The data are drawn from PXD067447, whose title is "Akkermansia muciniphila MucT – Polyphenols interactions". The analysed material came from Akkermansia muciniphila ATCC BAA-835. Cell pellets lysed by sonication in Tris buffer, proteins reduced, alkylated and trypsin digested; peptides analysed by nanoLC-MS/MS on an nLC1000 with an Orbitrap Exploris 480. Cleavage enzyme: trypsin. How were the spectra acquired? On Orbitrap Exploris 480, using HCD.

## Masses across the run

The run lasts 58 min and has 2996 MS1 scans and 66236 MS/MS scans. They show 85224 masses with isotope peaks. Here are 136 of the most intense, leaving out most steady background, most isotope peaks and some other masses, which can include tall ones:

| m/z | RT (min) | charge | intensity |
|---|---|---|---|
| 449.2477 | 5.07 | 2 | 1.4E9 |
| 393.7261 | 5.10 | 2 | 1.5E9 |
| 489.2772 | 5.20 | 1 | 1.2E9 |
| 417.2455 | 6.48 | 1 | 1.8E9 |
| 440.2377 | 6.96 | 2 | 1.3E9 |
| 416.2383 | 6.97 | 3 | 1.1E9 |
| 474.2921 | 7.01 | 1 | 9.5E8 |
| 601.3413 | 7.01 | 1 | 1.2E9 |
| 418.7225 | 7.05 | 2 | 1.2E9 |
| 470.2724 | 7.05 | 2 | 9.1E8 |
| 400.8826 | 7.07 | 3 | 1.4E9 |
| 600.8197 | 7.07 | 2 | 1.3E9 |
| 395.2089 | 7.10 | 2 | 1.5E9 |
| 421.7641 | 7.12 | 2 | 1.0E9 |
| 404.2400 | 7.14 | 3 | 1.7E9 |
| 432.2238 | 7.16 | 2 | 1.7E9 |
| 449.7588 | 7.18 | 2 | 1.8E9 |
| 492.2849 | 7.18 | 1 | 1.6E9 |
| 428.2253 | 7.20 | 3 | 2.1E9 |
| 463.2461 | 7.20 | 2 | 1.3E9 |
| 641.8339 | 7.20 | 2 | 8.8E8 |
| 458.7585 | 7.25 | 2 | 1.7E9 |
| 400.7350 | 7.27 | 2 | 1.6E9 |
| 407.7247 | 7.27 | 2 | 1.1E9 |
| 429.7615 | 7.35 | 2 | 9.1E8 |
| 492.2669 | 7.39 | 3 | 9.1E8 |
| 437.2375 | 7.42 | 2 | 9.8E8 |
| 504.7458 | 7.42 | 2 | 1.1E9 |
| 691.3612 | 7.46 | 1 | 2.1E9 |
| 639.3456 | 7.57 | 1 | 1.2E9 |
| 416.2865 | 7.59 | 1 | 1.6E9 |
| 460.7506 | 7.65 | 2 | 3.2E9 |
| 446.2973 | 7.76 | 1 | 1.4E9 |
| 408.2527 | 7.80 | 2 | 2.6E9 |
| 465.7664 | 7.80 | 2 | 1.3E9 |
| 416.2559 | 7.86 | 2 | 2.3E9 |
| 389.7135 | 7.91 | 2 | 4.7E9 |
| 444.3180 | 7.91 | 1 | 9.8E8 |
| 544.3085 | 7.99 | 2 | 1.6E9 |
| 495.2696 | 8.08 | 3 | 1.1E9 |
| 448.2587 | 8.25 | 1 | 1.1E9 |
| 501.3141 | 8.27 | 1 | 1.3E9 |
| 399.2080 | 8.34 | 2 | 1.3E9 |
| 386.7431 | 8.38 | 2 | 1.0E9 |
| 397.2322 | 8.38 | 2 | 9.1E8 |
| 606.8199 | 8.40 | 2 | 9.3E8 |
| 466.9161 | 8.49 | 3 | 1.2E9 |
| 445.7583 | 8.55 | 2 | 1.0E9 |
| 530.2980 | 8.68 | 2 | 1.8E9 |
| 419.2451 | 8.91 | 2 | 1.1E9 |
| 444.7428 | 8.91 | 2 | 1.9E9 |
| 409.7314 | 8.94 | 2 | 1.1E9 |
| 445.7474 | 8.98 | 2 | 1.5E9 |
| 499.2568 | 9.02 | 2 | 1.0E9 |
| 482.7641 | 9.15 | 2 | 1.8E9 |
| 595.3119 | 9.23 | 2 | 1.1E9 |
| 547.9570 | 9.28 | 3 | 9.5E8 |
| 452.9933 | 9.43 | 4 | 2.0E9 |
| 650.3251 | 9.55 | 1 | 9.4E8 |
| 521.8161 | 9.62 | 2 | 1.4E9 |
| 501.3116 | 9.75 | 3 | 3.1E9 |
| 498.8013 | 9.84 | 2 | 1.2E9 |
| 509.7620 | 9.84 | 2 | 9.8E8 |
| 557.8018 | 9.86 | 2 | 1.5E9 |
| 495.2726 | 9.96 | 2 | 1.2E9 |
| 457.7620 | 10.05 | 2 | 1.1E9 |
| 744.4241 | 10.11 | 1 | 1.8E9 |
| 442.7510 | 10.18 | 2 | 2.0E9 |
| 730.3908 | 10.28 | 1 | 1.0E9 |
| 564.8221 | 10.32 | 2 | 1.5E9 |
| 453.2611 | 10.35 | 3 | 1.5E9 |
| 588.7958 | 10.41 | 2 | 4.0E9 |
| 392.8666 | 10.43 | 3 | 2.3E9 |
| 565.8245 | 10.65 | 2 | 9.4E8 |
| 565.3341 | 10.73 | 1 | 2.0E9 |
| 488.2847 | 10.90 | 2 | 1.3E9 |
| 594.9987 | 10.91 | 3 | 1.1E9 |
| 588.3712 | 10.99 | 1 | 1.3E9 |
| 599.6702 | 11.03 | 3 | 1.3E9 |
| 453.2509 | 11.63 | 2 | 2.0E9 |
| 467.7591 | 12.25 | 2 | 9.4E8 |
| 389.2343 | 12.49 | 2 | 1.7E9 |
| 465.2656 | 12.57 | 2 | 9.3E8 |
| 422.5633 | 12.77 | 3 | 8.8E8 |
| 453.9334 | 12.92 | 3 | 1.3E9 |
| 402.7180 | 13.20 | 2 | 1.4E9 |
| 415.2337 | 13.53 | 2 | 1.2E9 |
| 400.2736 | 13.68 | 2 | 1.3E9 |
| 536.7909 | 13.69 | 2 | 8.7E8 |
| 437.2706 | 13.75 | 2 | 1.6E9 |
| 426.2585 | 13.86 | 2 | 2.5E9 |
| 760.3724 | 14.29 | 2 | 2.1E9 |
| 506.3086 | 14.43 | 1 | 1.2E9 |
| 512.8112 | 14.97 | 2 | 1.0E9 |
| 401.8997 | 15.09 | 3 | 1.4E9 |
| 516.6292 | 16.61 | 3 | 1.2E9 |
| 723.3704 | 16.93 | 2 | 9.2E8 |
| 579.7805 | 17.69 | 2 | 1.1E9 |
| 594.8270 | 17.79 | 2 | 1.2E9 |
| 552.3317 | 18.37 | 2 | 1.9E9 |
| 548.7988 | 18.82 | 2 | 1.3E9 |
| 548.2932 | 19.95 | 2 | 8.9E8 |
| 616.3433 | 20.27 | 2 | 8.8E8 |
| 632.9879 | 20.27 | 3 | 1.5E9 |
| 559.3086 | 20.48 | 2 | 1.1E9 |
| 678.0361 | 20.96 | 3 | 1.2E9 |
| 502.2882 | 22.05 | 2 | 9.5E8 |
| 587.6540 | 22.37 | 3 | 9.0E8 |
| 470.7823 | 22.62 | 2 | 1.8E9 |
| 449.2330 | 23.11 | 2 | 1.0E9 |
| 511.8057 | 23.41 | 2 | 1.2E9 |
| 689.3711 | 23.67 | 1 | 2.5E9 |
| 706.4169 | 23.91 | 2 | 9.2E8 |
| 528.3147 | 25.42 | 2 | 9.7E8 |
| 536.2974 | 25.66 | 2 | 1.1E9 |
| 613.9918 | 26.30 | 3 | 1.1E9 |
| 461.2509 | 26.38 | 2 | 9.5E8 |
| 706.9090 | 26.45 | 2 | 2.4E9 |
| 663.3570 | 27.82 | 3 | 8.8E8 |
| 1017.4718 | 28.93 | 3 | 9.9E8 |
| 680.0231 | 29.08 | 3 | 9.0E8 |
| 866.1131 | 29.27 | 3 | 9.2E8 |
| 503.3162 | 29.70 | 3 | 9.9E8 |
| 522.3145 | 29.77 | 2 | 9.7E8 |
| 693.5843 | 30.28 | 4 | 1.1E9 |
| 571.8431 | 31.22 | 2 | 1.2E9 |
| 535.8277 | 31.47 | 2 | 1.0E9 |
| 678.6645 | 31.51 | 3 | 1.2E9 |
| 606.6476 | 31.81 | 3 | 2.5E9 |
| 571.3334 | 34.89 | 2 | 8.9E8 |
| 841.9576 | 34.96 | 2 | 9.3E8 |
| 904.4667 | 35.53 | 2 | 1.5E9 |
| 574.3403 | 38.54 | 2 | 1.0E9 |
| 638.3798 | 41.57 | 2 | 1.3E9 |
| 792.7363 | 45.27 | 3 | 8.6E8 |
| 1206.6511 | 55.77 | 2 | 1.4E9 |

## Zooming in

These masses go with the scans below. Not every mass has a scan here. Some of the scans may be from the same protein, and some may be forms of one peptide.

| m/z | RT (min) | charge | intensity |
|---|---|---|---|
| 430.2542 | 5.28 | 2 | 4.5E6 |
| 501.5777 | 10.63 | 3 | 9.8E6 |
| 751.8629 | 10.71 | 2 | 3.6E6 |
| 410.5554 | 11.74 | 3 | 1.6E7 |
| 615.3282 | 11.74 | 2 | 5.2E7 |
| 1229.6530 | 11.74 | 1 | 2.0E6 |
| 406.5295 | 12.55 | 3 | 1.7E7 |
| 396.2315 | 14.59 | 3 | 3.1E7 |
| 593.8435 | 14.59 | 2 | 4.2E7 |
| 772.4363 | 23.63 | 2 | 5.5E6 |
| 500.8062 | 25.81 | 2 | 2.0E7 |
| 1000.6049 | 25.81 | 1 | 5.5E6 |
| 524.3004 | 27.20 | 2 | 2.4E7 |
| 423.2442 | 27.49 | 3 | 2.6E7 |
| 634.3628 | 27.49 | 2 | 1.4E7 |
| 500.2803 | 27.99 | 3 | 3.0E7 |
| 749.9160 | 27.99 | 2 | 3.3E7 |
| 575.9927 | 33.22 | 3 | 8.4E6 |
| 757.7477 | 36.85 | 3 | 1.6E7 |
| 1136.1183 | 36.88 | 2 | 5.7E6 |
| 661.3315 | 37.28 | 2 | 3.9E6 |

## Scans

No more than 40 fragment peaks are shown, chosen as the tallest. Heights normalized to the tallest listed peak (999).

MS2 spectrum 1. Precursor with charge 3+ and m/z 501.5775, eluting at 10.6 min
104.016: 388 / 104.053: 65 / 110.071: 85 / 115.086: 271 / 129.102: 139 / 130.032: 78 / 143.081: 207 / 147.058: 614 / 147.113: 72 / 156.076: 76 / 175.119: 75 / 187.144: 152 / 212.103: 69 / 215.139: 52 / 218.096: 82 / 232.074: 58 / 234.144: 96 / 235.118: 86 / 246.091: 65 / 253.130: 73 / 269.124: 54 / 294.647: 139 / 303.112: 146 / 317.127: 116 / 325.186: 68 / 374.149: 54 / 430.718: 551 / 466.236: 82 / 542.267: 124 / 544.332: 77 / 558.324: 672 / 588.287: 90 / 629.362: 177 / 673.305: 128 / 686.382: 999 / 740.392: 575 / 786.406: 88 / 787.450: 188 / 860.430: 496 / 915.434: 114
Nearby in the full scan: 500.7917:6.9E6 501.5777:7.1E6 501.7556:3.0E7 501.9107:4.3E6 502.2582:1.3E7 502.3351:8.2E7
First choice: ERQQMLEPHTPH [probable, 90%]
Protein: Polyphosphate kinase (ppk, B2UQN5)
Ions assigned: 294.647 y5²⁺, 673.305 b5, 542.267 b4, 915.434 b7, 588.287 y5, 235.118 y2-H2O, 110.071 imm. H, 156.076 y1, 253.130 y2, 104.053 imm. M, 269.124 b2-NH3

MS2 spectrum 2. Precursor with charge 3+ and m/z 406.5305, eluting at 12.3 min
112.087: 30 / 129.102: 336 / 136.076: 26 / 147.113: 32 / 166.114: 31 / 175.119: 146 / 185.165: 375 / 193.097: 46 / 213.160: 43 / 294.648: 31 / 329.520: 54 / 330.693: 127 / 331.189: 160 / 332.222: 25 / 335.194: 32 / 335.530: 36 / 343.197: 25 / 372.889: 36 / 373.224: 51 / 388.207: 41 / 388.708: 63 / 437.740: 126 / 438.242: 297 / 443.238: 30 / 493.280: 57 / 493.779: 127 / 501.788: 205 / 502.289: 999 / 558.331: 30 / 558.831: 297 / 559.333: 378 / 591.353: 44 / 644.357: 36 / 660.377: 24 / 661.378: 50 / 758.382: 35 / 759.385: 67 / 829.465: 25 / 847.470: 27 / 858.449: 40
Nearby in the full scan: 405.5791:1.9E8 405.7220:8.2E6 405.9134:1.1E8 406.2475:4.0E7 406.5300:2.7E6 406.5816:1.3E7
First choice: QQMLEPHTPH [uncertain, 60%]
Protein: Polyphosphate kinase (ppk, B2UQN5), if the peptide is right
Ions assigned: 294.648 y5²⁺

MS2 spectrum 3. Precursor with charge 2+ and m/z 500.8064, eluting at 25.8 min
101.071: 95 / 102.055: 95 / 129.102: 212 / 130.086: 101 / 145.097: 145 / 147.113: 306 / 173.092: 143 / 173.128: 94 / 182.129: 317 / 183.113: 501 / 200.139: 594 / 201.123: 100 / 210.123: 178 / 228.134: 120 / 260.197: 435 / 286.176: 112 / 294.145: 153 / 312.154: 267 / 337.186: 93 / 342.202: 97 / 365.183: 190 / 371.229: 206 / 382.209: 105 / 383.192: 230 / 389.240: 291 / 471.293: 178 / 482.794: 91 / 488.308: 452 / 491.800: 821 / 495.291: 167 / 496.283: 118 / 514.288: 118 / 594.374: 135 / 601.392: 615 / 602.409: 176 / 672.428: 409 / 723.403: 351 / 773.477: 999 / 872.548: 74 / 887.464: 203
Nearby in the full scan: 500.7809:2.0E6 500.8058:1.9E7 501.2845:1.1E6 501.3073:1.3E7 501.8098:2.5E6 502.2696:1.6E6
First choice: QVTALVELK [secure, 99%]
Protein: Polyphosphate kinase (ppk, B2UQN5)
Ions assigned: 773.477 y7, 491.800 precursor-H2O²⁺, 601.392 y5, 200.139 a2, 183.113 internal VT-H2O, 488.308 y4, 260.197 y2, 672.428 y6, 723.403 b7-H2O, 147.113 y1, 389.240 y3, 312.154 b3-NH3, 383.192 b4-NH3, 129.102 y1-H2O, 371.229 y3-H2O, 210.123 b2-H2O, 495.291 b5-H2O, 145.097 internal TA-CO, 173.092 internal TA, 228.134 b2, 286.176 internal TAL, 382.209 b4-H2O, 130.086 y1-NH3, 201.123 internal VT, 342.202 internal LVE, 102.055 imm. E, 101.071 a1, 173.128 internal VT-CO, 872.548 y8

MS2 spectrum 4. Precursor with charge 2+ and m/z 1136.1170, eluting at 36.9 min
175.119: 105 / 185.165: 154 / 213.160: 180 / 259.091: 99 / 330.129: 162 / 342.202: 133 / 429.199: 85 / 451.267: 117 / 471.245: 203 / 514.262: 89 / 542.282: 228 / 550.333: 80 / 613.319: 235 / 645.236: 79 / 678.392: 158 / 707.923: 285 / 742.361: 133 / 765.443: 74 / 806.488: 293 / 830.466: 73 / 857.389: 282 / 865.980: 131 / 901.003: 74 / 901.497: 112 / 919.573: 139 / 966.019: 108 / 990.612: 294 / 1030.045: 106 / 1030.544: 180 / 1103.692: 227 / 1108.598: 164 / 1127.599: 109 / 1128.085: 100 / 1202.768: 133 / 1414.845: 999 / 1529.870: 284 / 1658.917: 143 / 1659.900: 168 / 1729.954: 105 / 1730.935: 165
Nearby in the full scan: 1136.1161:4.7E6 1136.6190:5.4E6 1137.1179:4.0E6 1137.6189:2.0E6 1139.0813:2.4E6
First choice: LVEEAAEDPDVIAIKQVLYR [secure, 99%]
Protein: Polyphosphate kinase (ppk, B2UQN5)
Ions assigned: 1414.845 y12, 990.612 y8, 806.488 y6, 707.923 y12²⁺, 1529.870 y13, 857.389 b8, 613.319 b6, 542.282 b5, 1103.692 y9, 471.245 b4, 213.160 b2, 1030.544 y18²⁺+i, 330.129 internal EEA, 678.392 y5, 185.165 a2, 1658.917 y14, 919.573 y7, 1202.768 y10, 742.361 b7, 342.202 b3, 451.267 y3, 1127.599 precursor-NH3²⁺, 1030.045 y18²⁺, 175.119 y1, 1729.954 y15, 259.091 internal EE, 429.199 internal VEEA, 550.333 y4, 901.003 y16²⁺, 765.443 y13²⁺

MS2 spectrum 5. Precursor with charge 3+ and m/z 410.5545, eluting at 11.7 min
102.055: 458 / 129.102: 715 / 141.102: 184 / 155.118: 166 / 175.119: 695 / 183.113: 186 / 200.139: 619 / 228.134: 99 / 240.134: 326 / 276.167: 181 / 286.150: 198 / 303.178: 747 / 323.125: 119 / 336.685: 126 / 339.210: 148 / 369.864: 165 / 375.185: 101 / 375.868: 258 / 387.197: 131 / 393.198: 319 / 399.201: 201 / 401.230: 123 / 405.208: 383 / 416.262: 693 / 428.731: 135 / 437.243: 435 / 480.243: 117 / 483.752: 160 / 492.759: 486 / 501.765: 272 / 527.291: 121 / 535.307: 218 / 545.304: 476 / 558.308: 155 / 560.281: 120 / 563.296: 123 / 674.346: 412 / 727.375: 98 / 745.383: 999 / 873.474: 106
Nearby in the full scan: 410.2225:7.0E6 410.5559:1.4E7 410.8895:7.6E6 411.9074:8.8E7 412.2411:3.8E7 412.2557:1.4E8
First choice: NLEKAEELQR [secure, 99%]
Protein: Polyphosphate kinase (ppk, B2UQN5)
Ions assigned: 745.383 y6, 303.178 y2, 175.119 y1, 416.262 y3, 200.139 a2, 492.759 y8-H2O²⁺, 545.304 y4, 102.055 imm. E, 437.243 y7²⁺, 674.346 y5, 501.765 y8²⁺, 286.150 y2-NH3, 558.308 y9²⁺, 428.731 y7-NH3²⁺, 527.291 y4-H2O, 873.474 y7, 228.134 b2, 727.375 y6-H2O

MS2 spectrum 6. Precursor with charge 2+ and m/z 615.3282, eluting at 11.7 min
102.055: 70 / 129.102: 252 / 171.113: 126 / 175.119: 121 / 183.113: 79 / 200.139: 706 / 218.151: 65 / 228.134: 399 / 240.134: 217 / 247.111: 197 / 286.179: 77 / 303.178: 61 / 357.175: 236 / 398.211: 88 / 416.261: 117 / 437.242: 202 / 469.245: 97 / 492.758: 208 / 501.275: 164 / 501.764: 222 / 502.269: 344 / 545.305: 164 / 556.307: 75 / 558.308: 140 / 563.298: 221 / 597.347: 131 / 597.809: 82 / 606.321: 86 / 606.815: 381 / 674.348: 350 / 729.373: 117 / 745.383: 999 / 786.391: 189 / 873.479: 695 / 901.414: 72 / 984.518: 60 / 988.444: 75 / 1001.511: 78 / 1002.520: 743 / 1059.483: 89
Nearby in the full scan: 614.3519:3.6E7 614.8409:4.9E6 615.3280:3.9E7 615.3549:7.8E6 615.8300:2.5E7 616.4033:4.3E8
Same neutral mass as scan 5, in a different charge state and at about the same time. Recurring here: that scan's y3, y4, y5, y6, y7, y7²⁺, y8²⁺ and y9²⁺.
First choice: NLEKAEELQR [secure, 99%]
Protein: Polyphosphate kinase (ppk, B2UQN5)
Ions assigned: 745.383 y6, 1002.520 y8, 200.139 a2, 873.479 y7, 228.134 b2, 606.815 precursor-NH3²⁺, 674.348 y5, 357.175 b3, 501.764 y8²⁺, 492.758 y8-H2O²⁺, 437.242 y7²⁺, 545.305 y4, 558.308 y9²⁺, 175.119 y1, 416.261 y3, 606.321 precursor-H2O²⁺, 556.307 b5, 102.055 imm. E, 303.178 y2, 984.518 y8-H2O

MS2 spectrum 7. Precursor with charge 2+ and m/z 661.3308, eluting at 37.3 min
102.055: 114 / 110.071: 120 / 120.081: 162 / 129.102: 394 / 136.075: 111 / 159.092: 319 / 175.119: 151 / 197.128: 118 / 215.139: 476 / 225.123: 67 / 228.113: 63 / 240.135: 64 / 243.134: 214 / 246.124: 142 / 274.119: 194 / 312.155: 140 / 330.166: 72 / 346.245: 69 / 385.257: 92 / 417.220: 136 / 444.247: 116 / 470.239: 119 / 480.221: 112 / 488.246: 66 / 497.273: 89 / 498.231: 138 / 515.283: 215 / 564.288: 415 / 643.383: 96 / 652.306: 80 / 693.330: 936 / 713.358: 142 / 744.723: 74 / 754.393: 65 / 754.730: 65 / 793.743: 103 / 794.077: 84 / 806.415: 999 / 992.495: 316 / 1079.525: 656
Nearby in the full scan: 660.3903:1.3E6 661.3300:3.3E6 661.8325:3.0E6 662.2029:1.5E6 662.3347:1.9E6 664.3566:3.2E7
First choice: ELSWLEFNQR [secure, 99%]
Protein: Polyphosphate kinase (ppk, B2UQN5)
Ions assigned: 806.415 y6, 693.330 y5, 1079.525 y8, 215.139 a2, 564.288 y4, 159.092 imm. W, 992.495 y7, 243.134 b2, 274.119 internal SW, 120.081 imm. F, 175.119 y1, 246.124 internal SW-CO, 312.155 b3-H2O, 498.231 b4-H2O, 417.220 y3, 102.055 a1, 330.166 b3, 225.123 b2-H2O

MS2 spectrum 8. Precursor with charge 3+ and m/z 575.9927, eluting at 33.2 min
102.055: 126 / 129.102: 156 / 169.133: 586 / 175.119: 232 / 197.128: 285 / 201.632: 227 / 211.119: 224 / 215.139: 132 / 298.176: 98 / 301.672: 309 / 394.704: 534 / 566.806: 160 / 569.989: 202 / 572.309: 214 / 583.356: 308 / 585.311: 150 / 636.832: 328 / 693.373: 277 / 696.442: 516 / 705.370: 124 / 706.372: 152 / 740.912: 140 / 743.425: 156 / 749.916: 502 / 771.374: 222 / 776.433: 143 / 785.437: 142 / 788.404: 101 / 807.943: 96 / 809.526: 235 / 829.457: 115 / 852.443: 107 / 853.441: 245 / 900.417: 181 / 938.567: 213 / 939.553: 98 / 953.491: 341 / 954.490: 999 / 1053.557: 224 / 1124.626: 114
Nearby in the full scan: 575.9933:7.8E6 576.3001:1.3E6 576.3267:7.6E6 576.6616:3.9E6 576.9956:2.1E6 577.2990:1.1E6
First choice: ARLIELIEGEAERAR [secure, 99%]
Protein: Polyphosphate kinase (ppk, B2UQN5)
Ions assigned: 394.704 y7²⁺, 696.442 b6, 749.916 y13²⁺, 636.832 y11²⁺, 301.672 y5²⁺, 583.356 b5, 693.373 y12²⁺, 809.526 b7, 175.119 y1, 201.632 y3²⁺, 211.119 b2-NH3, 771.374 y7-NH3, 572.309 y10²⁺, 938.567 b8, 569.989 precursor-H2O³⁺, 900.417 y8-NH3, 585.311 y5-NH3, 776.433 b14²⁺, 740.912 b13²⁺, 102.055 imm. E, 1124.626 b10, 788.404 y7

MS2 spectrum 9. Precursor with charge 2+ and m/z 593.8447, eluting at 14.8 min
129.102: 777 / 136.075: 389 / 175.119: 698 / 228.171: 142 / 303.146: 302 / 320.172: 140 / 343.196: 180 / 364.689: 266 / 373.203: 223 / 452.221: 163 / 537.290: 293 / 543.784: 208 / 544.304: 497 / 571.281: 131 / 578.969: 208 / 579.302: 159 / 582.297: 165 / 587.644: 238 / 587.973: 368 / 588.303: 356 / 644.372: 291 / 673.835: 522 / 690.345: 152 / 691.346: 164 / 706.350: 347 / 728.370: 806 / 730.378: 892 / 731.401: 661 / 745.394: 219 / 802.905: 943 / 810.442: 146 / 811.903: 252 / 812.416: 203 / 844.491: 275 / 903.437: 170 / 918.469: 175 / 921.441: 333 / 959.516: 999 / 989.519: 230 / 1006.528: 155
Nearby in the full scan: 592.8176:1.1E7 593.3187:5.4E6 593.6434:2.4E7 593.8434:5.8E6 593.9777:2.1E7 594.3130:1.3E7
First choice: VKDISGLTPTR [secure, 99%]
Protein: Polyphosphate kinase (ppk, B2UQN5)
Ions assigned: 959.516 y9, 175.119 y1, 731.401 y7, 544.304 y10²⁺, 644.372 y6, 844.491 y8, 343.196 b3, 228.171 b2

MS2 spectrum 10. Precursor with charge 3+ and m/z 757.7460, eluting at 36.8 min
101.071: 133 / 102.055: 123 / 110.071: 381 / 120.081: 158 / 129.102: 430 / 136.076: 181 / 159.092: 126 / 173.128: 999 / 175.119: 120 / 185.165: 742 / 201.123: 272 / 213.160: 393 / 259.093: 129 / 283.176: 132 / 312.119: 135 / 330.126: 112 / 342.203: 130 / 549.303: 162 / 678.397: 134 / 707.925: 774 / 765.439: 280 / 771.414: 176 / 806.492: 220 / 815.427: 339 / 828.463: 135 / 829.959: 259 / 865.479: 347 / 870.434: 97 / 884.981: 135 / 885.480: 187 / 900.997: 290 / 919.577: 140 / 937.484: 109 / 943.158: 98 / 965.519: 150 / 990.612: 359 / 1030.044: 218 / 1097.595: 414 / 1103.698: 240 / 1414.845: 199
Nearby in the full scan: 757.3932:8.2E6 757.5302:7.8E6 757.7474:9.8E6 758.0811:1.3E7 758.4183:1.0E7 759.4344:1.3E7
Same neutral mass as scan 4, in a different charge state and at about the same time. Shared peaks include that scan's y7, y8, y9, y12, y12²⁺, y13²⁺, y16²⁺ and y18²⁺.
First choice: LVEEAAEDPDVIAIKQVLYR [secure, 99%]
Protein: Polyphosphate kinase (ppk, B2UQN5)
Ions assigned: 707.925 y12²⁺, 185.165 a2, 213.160 b2, 990.612 y8, 865.479 y15²⁺, 900.997 y16²⁺, 765.439 y13²⁺, 829.959 y14²⁺, 1103.698 y9, 806.492 y6, 1030.044 y18²⁺, 1414.845 y12, 136.076 imm. Y, 965.519 y17²⁺, 919.577 y7, 678.397 y5, 101.071 imm. Q, 342.203 b3, 259.093 internal EE, 102.055 imm. E, 175.119 y1

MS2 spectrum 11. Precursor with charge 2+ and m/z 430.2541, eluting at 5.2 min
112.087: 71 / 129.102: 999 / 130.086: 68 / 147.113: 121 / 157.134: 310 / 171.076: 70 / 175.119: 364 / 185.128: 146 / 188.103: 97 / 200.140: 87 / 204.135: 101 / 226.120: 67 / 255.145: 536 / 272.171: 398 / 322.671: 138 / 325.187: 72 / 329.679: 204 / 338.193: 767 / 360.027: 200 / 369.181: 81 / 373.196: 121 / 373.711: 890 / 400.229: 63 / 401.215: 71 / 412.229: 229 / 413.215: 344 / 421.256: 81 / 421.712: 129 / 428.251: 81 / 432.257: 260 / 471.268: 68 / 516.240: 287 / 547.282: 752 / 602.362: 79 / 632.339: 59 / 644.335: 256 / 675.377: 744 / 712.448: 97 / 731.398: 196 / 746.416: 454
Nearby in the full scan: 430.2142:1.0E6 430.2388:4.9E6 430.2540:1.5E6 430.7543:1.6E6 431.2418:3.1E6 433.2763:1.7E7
First choice: LAKDKER [secure, 99%]
Protein: Polyphosphate kinase (ppk, B2UQN5)
Ions assigned: 373.711 y6²⁺, 338.193 y5²⁺, 547.282 y4, 675.377 y5, 746.416 y6, 175.119 y1, 157.134 a2, 432.257 y3, 329.679 y5-NH3²⁺, 185.128 b2, 200.140 internal AK, 428.251 b4, 112.087 imm. R-NH3

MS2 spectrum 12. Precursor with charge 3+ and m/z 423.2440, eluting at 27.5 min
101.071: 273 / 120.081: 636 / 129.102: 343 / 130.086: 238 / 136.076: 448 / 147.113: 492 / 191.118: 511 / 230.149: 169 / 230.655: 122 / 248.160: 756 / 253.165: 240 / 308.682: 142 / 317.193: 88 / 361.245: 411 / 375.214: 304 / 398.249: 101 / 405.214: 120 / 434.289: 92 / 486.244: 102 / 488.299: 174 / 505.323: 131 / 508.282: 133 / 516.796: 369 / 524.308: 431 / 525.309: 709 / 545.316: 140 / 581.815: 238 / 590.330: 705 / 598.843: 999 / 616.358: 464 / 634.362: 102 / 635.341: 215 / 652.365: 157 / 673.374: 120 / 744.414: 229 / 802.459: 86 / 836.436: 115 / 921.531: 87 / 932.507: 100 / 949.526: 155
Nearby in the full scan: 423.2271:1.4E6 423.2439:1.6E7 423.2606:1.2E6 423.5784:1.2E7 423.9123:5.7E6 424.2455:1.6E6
First choice: AFRLQQYLTK [secure, 99%]
Protein: Polyphosphate kinase (ppk, B2UQN5)
Ions assigned: 598.843 y9²⁺, 248.160 y2, 525.309 y8²⁺, 590.330 y9-NH3²⁺, 120.081 imm. F, 191.118 a2, 147.113 y1, 616.358 b5, 136.076 imm. Y, 524.308 y4, 361.245 y3, 516.796 y8-NH3²⁺, 129.102 y1-H2O, 375.214 b3, 101.071 imm. Q, 130.086 y1-NH3, 744.414 b6, 635.341 y5-NH3, 488.299 b4, 230.149 y2-H2O, 652.365 y5, 308.682 b5²⁺, 545.316 internal FRLQ, 405.214 internal QYL, 634.362 y5-H2O, 398.249 internal RLQ

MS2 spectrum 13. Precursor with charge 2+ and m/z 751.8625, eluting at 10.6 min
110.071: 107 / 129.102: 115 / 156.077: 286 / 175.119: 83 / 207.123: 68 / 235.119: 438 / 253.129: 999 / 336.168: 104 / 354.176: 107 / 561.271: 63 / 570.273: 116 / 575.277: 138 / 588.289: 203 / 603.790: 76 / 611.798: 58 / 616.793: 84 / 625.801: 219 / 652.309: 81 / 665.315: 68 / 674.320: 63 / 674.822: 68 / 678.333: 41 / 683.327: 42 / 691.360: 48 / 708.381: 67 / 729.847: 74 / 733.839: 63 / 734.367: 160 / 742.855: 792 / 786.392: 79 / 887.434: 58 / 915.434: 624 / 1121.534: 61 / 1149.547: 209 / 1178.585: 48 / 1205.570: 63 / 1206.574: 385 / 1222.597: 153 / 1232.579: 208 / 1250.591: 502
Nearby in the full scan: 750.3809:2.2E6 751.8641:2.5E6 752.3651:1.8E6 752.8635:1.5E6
Same neutral mass as scan 1, in a different charge state and at about the same time. Recurring here: that scan's b7, y1, y2 and y5.
First choice: ERQQMLEPHTPH [probable, 90%]
Protein: Polyphosphate kinase (ppk, B2UQN5)
Ions assigned: 253.129 y2, 742.855 precursor-H2O²⁺, 915.434 b7, 1250.591 b10, 235.119 y2-H2O, 156.077 y1, 625.801 b10²⁺, 1149.547 b9, 1232.579 b10-H2O, 588.289 y5, 1222.597 a10, 575.277 b9²⁺, 570.273 y5-H2O, 354.176 y3, 110.071 imm. H, 336.168 y3-H2O, 616.793 b10-H2O²⁺, 786.392 b6, 665.315 b11-H2O²⁺, 674.822 b11²⁺+i, 674.320 b11²⁺, 887.434 a7, 678.333 y11-H2O²⁺

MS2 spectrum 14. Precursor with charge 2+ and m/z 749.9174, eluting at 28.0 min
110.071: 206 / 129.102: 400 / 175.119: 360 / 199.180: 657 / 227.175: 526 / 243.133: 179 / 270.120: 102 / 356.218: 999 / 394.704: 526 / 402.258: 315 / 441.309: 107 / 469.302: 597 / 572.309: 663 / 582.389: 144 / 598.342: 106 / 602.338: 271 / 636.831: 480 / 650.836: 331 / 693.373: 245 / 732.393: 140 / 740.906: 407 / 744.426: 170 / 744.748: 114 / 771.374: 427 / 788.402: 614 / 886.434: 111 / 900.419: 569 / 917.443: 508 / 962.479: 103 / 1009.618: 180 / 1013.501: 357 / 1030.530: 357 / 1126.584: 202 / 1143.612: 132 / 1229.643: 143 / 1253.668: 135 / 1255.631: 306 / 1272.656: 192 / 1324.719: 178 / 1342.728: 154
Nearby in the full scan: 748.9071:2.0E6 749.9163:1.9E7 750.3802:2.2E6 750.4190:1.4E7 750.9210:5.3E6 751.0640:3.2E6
Compared with scan 8, this peptide measures about 227.14 Da lighter. Recurring here: scan 8's y1, y7, y7²⁺, y10²⁺, y11²⁺ and y12²⁺. Moved by the same mass: scan 8's b5 to 356.218 (b3 here), b6 to 469.302 (b4 here), b7 to 582.389 (b5 here).
First choice: LIELIEGEAERAR [secure, 99%]
Protein: Polyphosphate kinase (ppk, B2UQN5)
Ions assigned: 356.218 b3, 572.309 y10²⁺, 199.180 a2, 788.402 y7, 469.302 b4, 900.419 y8-NH3, 394.704 y7²⁺, 227.175 b2, 917.443 y8, 636.831 y11²⁺, 771.374 y7-NH3, 740.906 precursor-H2O²⁺, 175.119 y1, 1030.530 y9, 1013.501 y9-NH3, 402.258 y3, 1255.631 y11-NH3, 602.338 y5, 693.373 y12²⁺, 1126.584 y10-NH3, 1272.656 y11, 243.133 internal IE, 1324.719 b12, 582.389 b5, 1253.668 b11, 1143.612 y10, 441.309 a4

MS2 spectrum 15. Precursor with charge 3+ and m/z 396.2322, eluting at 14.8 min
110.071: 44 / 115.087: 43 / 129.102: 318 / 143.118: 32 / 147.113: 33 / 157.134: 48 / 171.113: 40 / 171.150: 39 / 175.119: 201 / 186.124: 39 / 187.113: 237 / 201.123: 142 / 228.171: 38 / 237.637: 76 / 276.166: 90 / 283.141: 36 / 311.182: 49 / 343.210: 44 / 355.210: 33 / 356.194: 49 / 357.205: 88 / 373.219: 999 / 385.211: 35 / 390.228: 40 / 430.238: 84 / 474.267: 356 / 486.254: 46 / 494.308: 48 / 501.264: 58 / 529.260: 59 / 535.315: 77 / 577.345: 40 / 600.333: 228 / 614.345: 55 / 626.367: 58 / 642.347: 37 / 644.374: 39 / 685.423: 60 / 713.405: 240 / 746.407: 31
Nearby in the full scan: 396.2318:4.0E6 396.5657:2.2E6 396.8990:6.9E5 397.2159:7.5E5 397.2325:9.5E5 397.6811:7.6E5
Same neutral mass as scan 9, at another charge and at about the same time. The peaks in common include that scan's b2, y1 and y6.
First choice: VKDISGLTPTR [secure, 99%]
Protein: Polyphosphate kinase (ppk, B2UQN5)
Ions assigned: 373.219 y3, 474.267 y4, 187.113 y3²⁺, 600.333 b6, 175.119 y1, 201.123 internal IS, 276.166 y2, 237.637 y4²⁺, 626.367 y6-H2O, 356.194 y3-NH3, 390.228 precursor-H2O³⁺, 171.113 internal GL, 644.374 y6, 228.171 b2, 355.210 y3-H2O, 143.118 internal GL-CO

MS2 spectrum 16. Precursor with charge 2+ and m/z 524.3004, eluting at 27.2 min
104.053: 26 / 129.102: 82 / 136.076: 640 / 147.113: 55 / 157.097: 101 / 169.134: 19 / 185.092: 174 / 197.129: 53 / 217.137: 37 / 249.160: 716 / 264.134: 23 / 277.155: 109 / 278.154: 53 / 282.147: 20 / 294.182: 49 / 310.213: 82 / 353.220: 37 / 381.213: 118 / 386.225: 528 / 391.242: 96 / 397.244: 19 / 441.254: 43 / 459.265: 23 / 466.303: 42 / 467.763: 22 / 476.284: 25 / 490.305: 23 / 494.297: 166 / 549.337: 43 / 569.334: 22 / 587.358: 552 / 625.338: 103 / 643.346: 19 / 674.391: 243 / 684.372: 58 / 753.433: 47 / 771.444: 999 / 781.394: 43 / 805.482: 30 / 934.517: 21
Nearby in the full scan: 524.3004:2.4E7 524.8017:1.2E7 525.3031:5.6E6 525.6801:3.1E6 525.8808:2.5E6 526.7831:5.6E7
First choice: LYPSPVLMK [secure, 99%]
Protein: Polyphosphate kinase (ppk, B2UQN5)
Ions assigned: 771.444 y7, 249.160 a2, 136.076 imm. Y, 587.358 y5, 386.225 y7²⁺, 674.391 y6, 185.092 internal PS, 494.297 internal PSPVL, 381.213 internal PSPV, 277.155 b2, 625.338 internal PSPVLM, 157.097 internal PS-CO, 391.242 y3, 129.102 y1-H2O, 310.213 internal PVL, 147.113 y1, 197.129 internal PV, 278.154 y2, 294.182 y5²⁺, 753.433 y7-H2O, 441.254 internal PVLM, 104.053 imm. M, 264.134 internal PSP-H2O, 490.305 y4, 282.147 internal PSP, 397.244 internal SPVL, 169.134 internal PV-CO

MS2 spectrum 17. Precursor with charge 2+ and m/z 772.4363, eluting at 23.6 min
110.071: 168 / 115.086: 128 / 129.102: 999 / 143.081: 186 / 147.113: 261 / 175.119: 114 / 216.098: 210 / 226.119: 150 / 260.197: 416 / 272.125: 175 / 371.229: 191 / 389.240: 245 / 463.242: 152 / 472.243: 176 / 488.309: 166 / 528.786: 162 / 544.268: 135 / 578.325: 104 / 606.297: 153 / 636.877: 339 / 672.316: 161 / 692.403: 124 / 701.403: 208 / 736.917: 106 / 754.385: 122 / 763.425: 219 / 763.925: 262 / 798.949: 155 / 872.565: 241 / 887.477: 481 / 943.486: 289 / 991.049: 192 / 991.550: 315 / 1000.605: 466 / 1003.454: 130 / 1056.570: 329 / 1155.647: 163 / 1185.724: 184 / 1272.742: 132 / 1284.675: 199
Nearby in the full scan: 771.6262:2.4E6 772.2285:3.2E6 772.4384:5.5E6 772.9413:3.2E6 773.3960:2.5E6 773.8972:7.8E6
Against scan 3, the neutral mass is about 543.26 Da heavier. The peaks in common include scan 3's y1, y2, y3 and y4.
First choice: AAESGKQVTALVELK [secure, 99%]
Protein: Polyphosphate kinase (ppk, B2UQN5)
Ions assigned: 129.102 y1-H2O, 1000.605 y9, 260.197 y2, 636.877 y12²⁺, 1056.570 b11, 943.486 b10, 763.925 precursor-NH3²⁺, 147.113 y1, 389.240 y3, 763.425 precursor-H2O²⁺, 701.403 y13²⁺, 1284.675 b13, 371.229 y3-H2O, 143.081 b2, 1185.724 y11, 472.243 b10²⁺, 272.125 b3, 488.309 y4, 1155.647 b12, 528.786 b11²⁺, 463.242 b10-H2O²⁺, 544.268 b6, 1272.742 y12, 115.086 a2, 692.403 y13-H2O²⁺, 754.385 b8-NH3, 736.917 y14²⁺, 578.325 b12²⁺

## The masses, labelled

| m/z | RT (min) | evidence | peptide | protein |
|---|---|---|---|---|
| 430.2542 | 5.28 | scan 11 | LAKDKER | ppk |
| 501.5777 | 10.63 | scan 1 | ERQQMLEPHTPH | ppk |
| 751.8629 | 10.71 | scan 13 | ERQQMLEPHTPH | ppk |
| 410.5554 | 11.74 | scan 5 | NLEKAEELQR | ppk |
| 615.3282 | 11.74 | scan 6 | NLEKAEELQR | ppk |
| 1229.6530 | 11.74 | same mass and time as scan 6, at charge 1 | NLEKAEELQR | ppk |
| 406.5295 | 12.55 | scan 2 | QQMLEPHTPH (uncertain) | ppk, if the peptide is right |
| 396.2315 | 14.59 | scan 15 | VKDISGLTPTR | ppk |
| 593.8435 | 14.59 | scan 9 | VKDISGLTPTR | ppk |
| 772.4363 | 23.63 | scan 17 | AAESGKQVTALVELK | ppk |
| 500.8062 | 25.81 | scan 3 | QVTALVELK | ppk |
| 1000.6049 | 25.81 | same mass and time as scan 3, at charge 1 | QVTALVELK | ppk |
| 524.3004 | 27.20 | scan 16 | LYPSPVLMK | ppk |
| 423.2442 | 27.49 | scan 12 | AFRLQQYLTK | ppk |
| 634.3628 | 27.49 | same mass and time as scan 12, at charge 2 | AFRLQQYLTK | ppk |
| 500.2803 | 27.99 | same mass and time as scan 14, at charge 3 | LIELIEGEAERAR | ppk |
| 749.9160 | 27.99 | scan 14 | LIELIEGEAERAR | ppk |
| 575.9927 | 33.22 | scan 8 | ARLIELIEGEAERAR | ppk |
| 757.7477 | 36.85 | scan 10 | LVEEAAEDPDVIAIKQVLYR | ppk |
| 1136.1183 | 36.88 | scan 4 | LVEEAAEDPDVIAIKQVLYR | ppk |
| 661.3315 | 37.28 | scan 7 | ELSWLEFNQR | ppk |

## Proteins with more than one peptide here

- Scans 1, 3, 4, 5, 6, 7, 8, 9, 10, 11, 12, 13, 14, 15, 16 and 17: 12 peptides of Polyphosphate kinase (ppk, B2UQN5). These scans cover residues 9-18, 65-75, 348-367, 381-395, 403-412, 495-518, 663-672 and 677-695 of its 695 residues. Scan 2 may belong here too.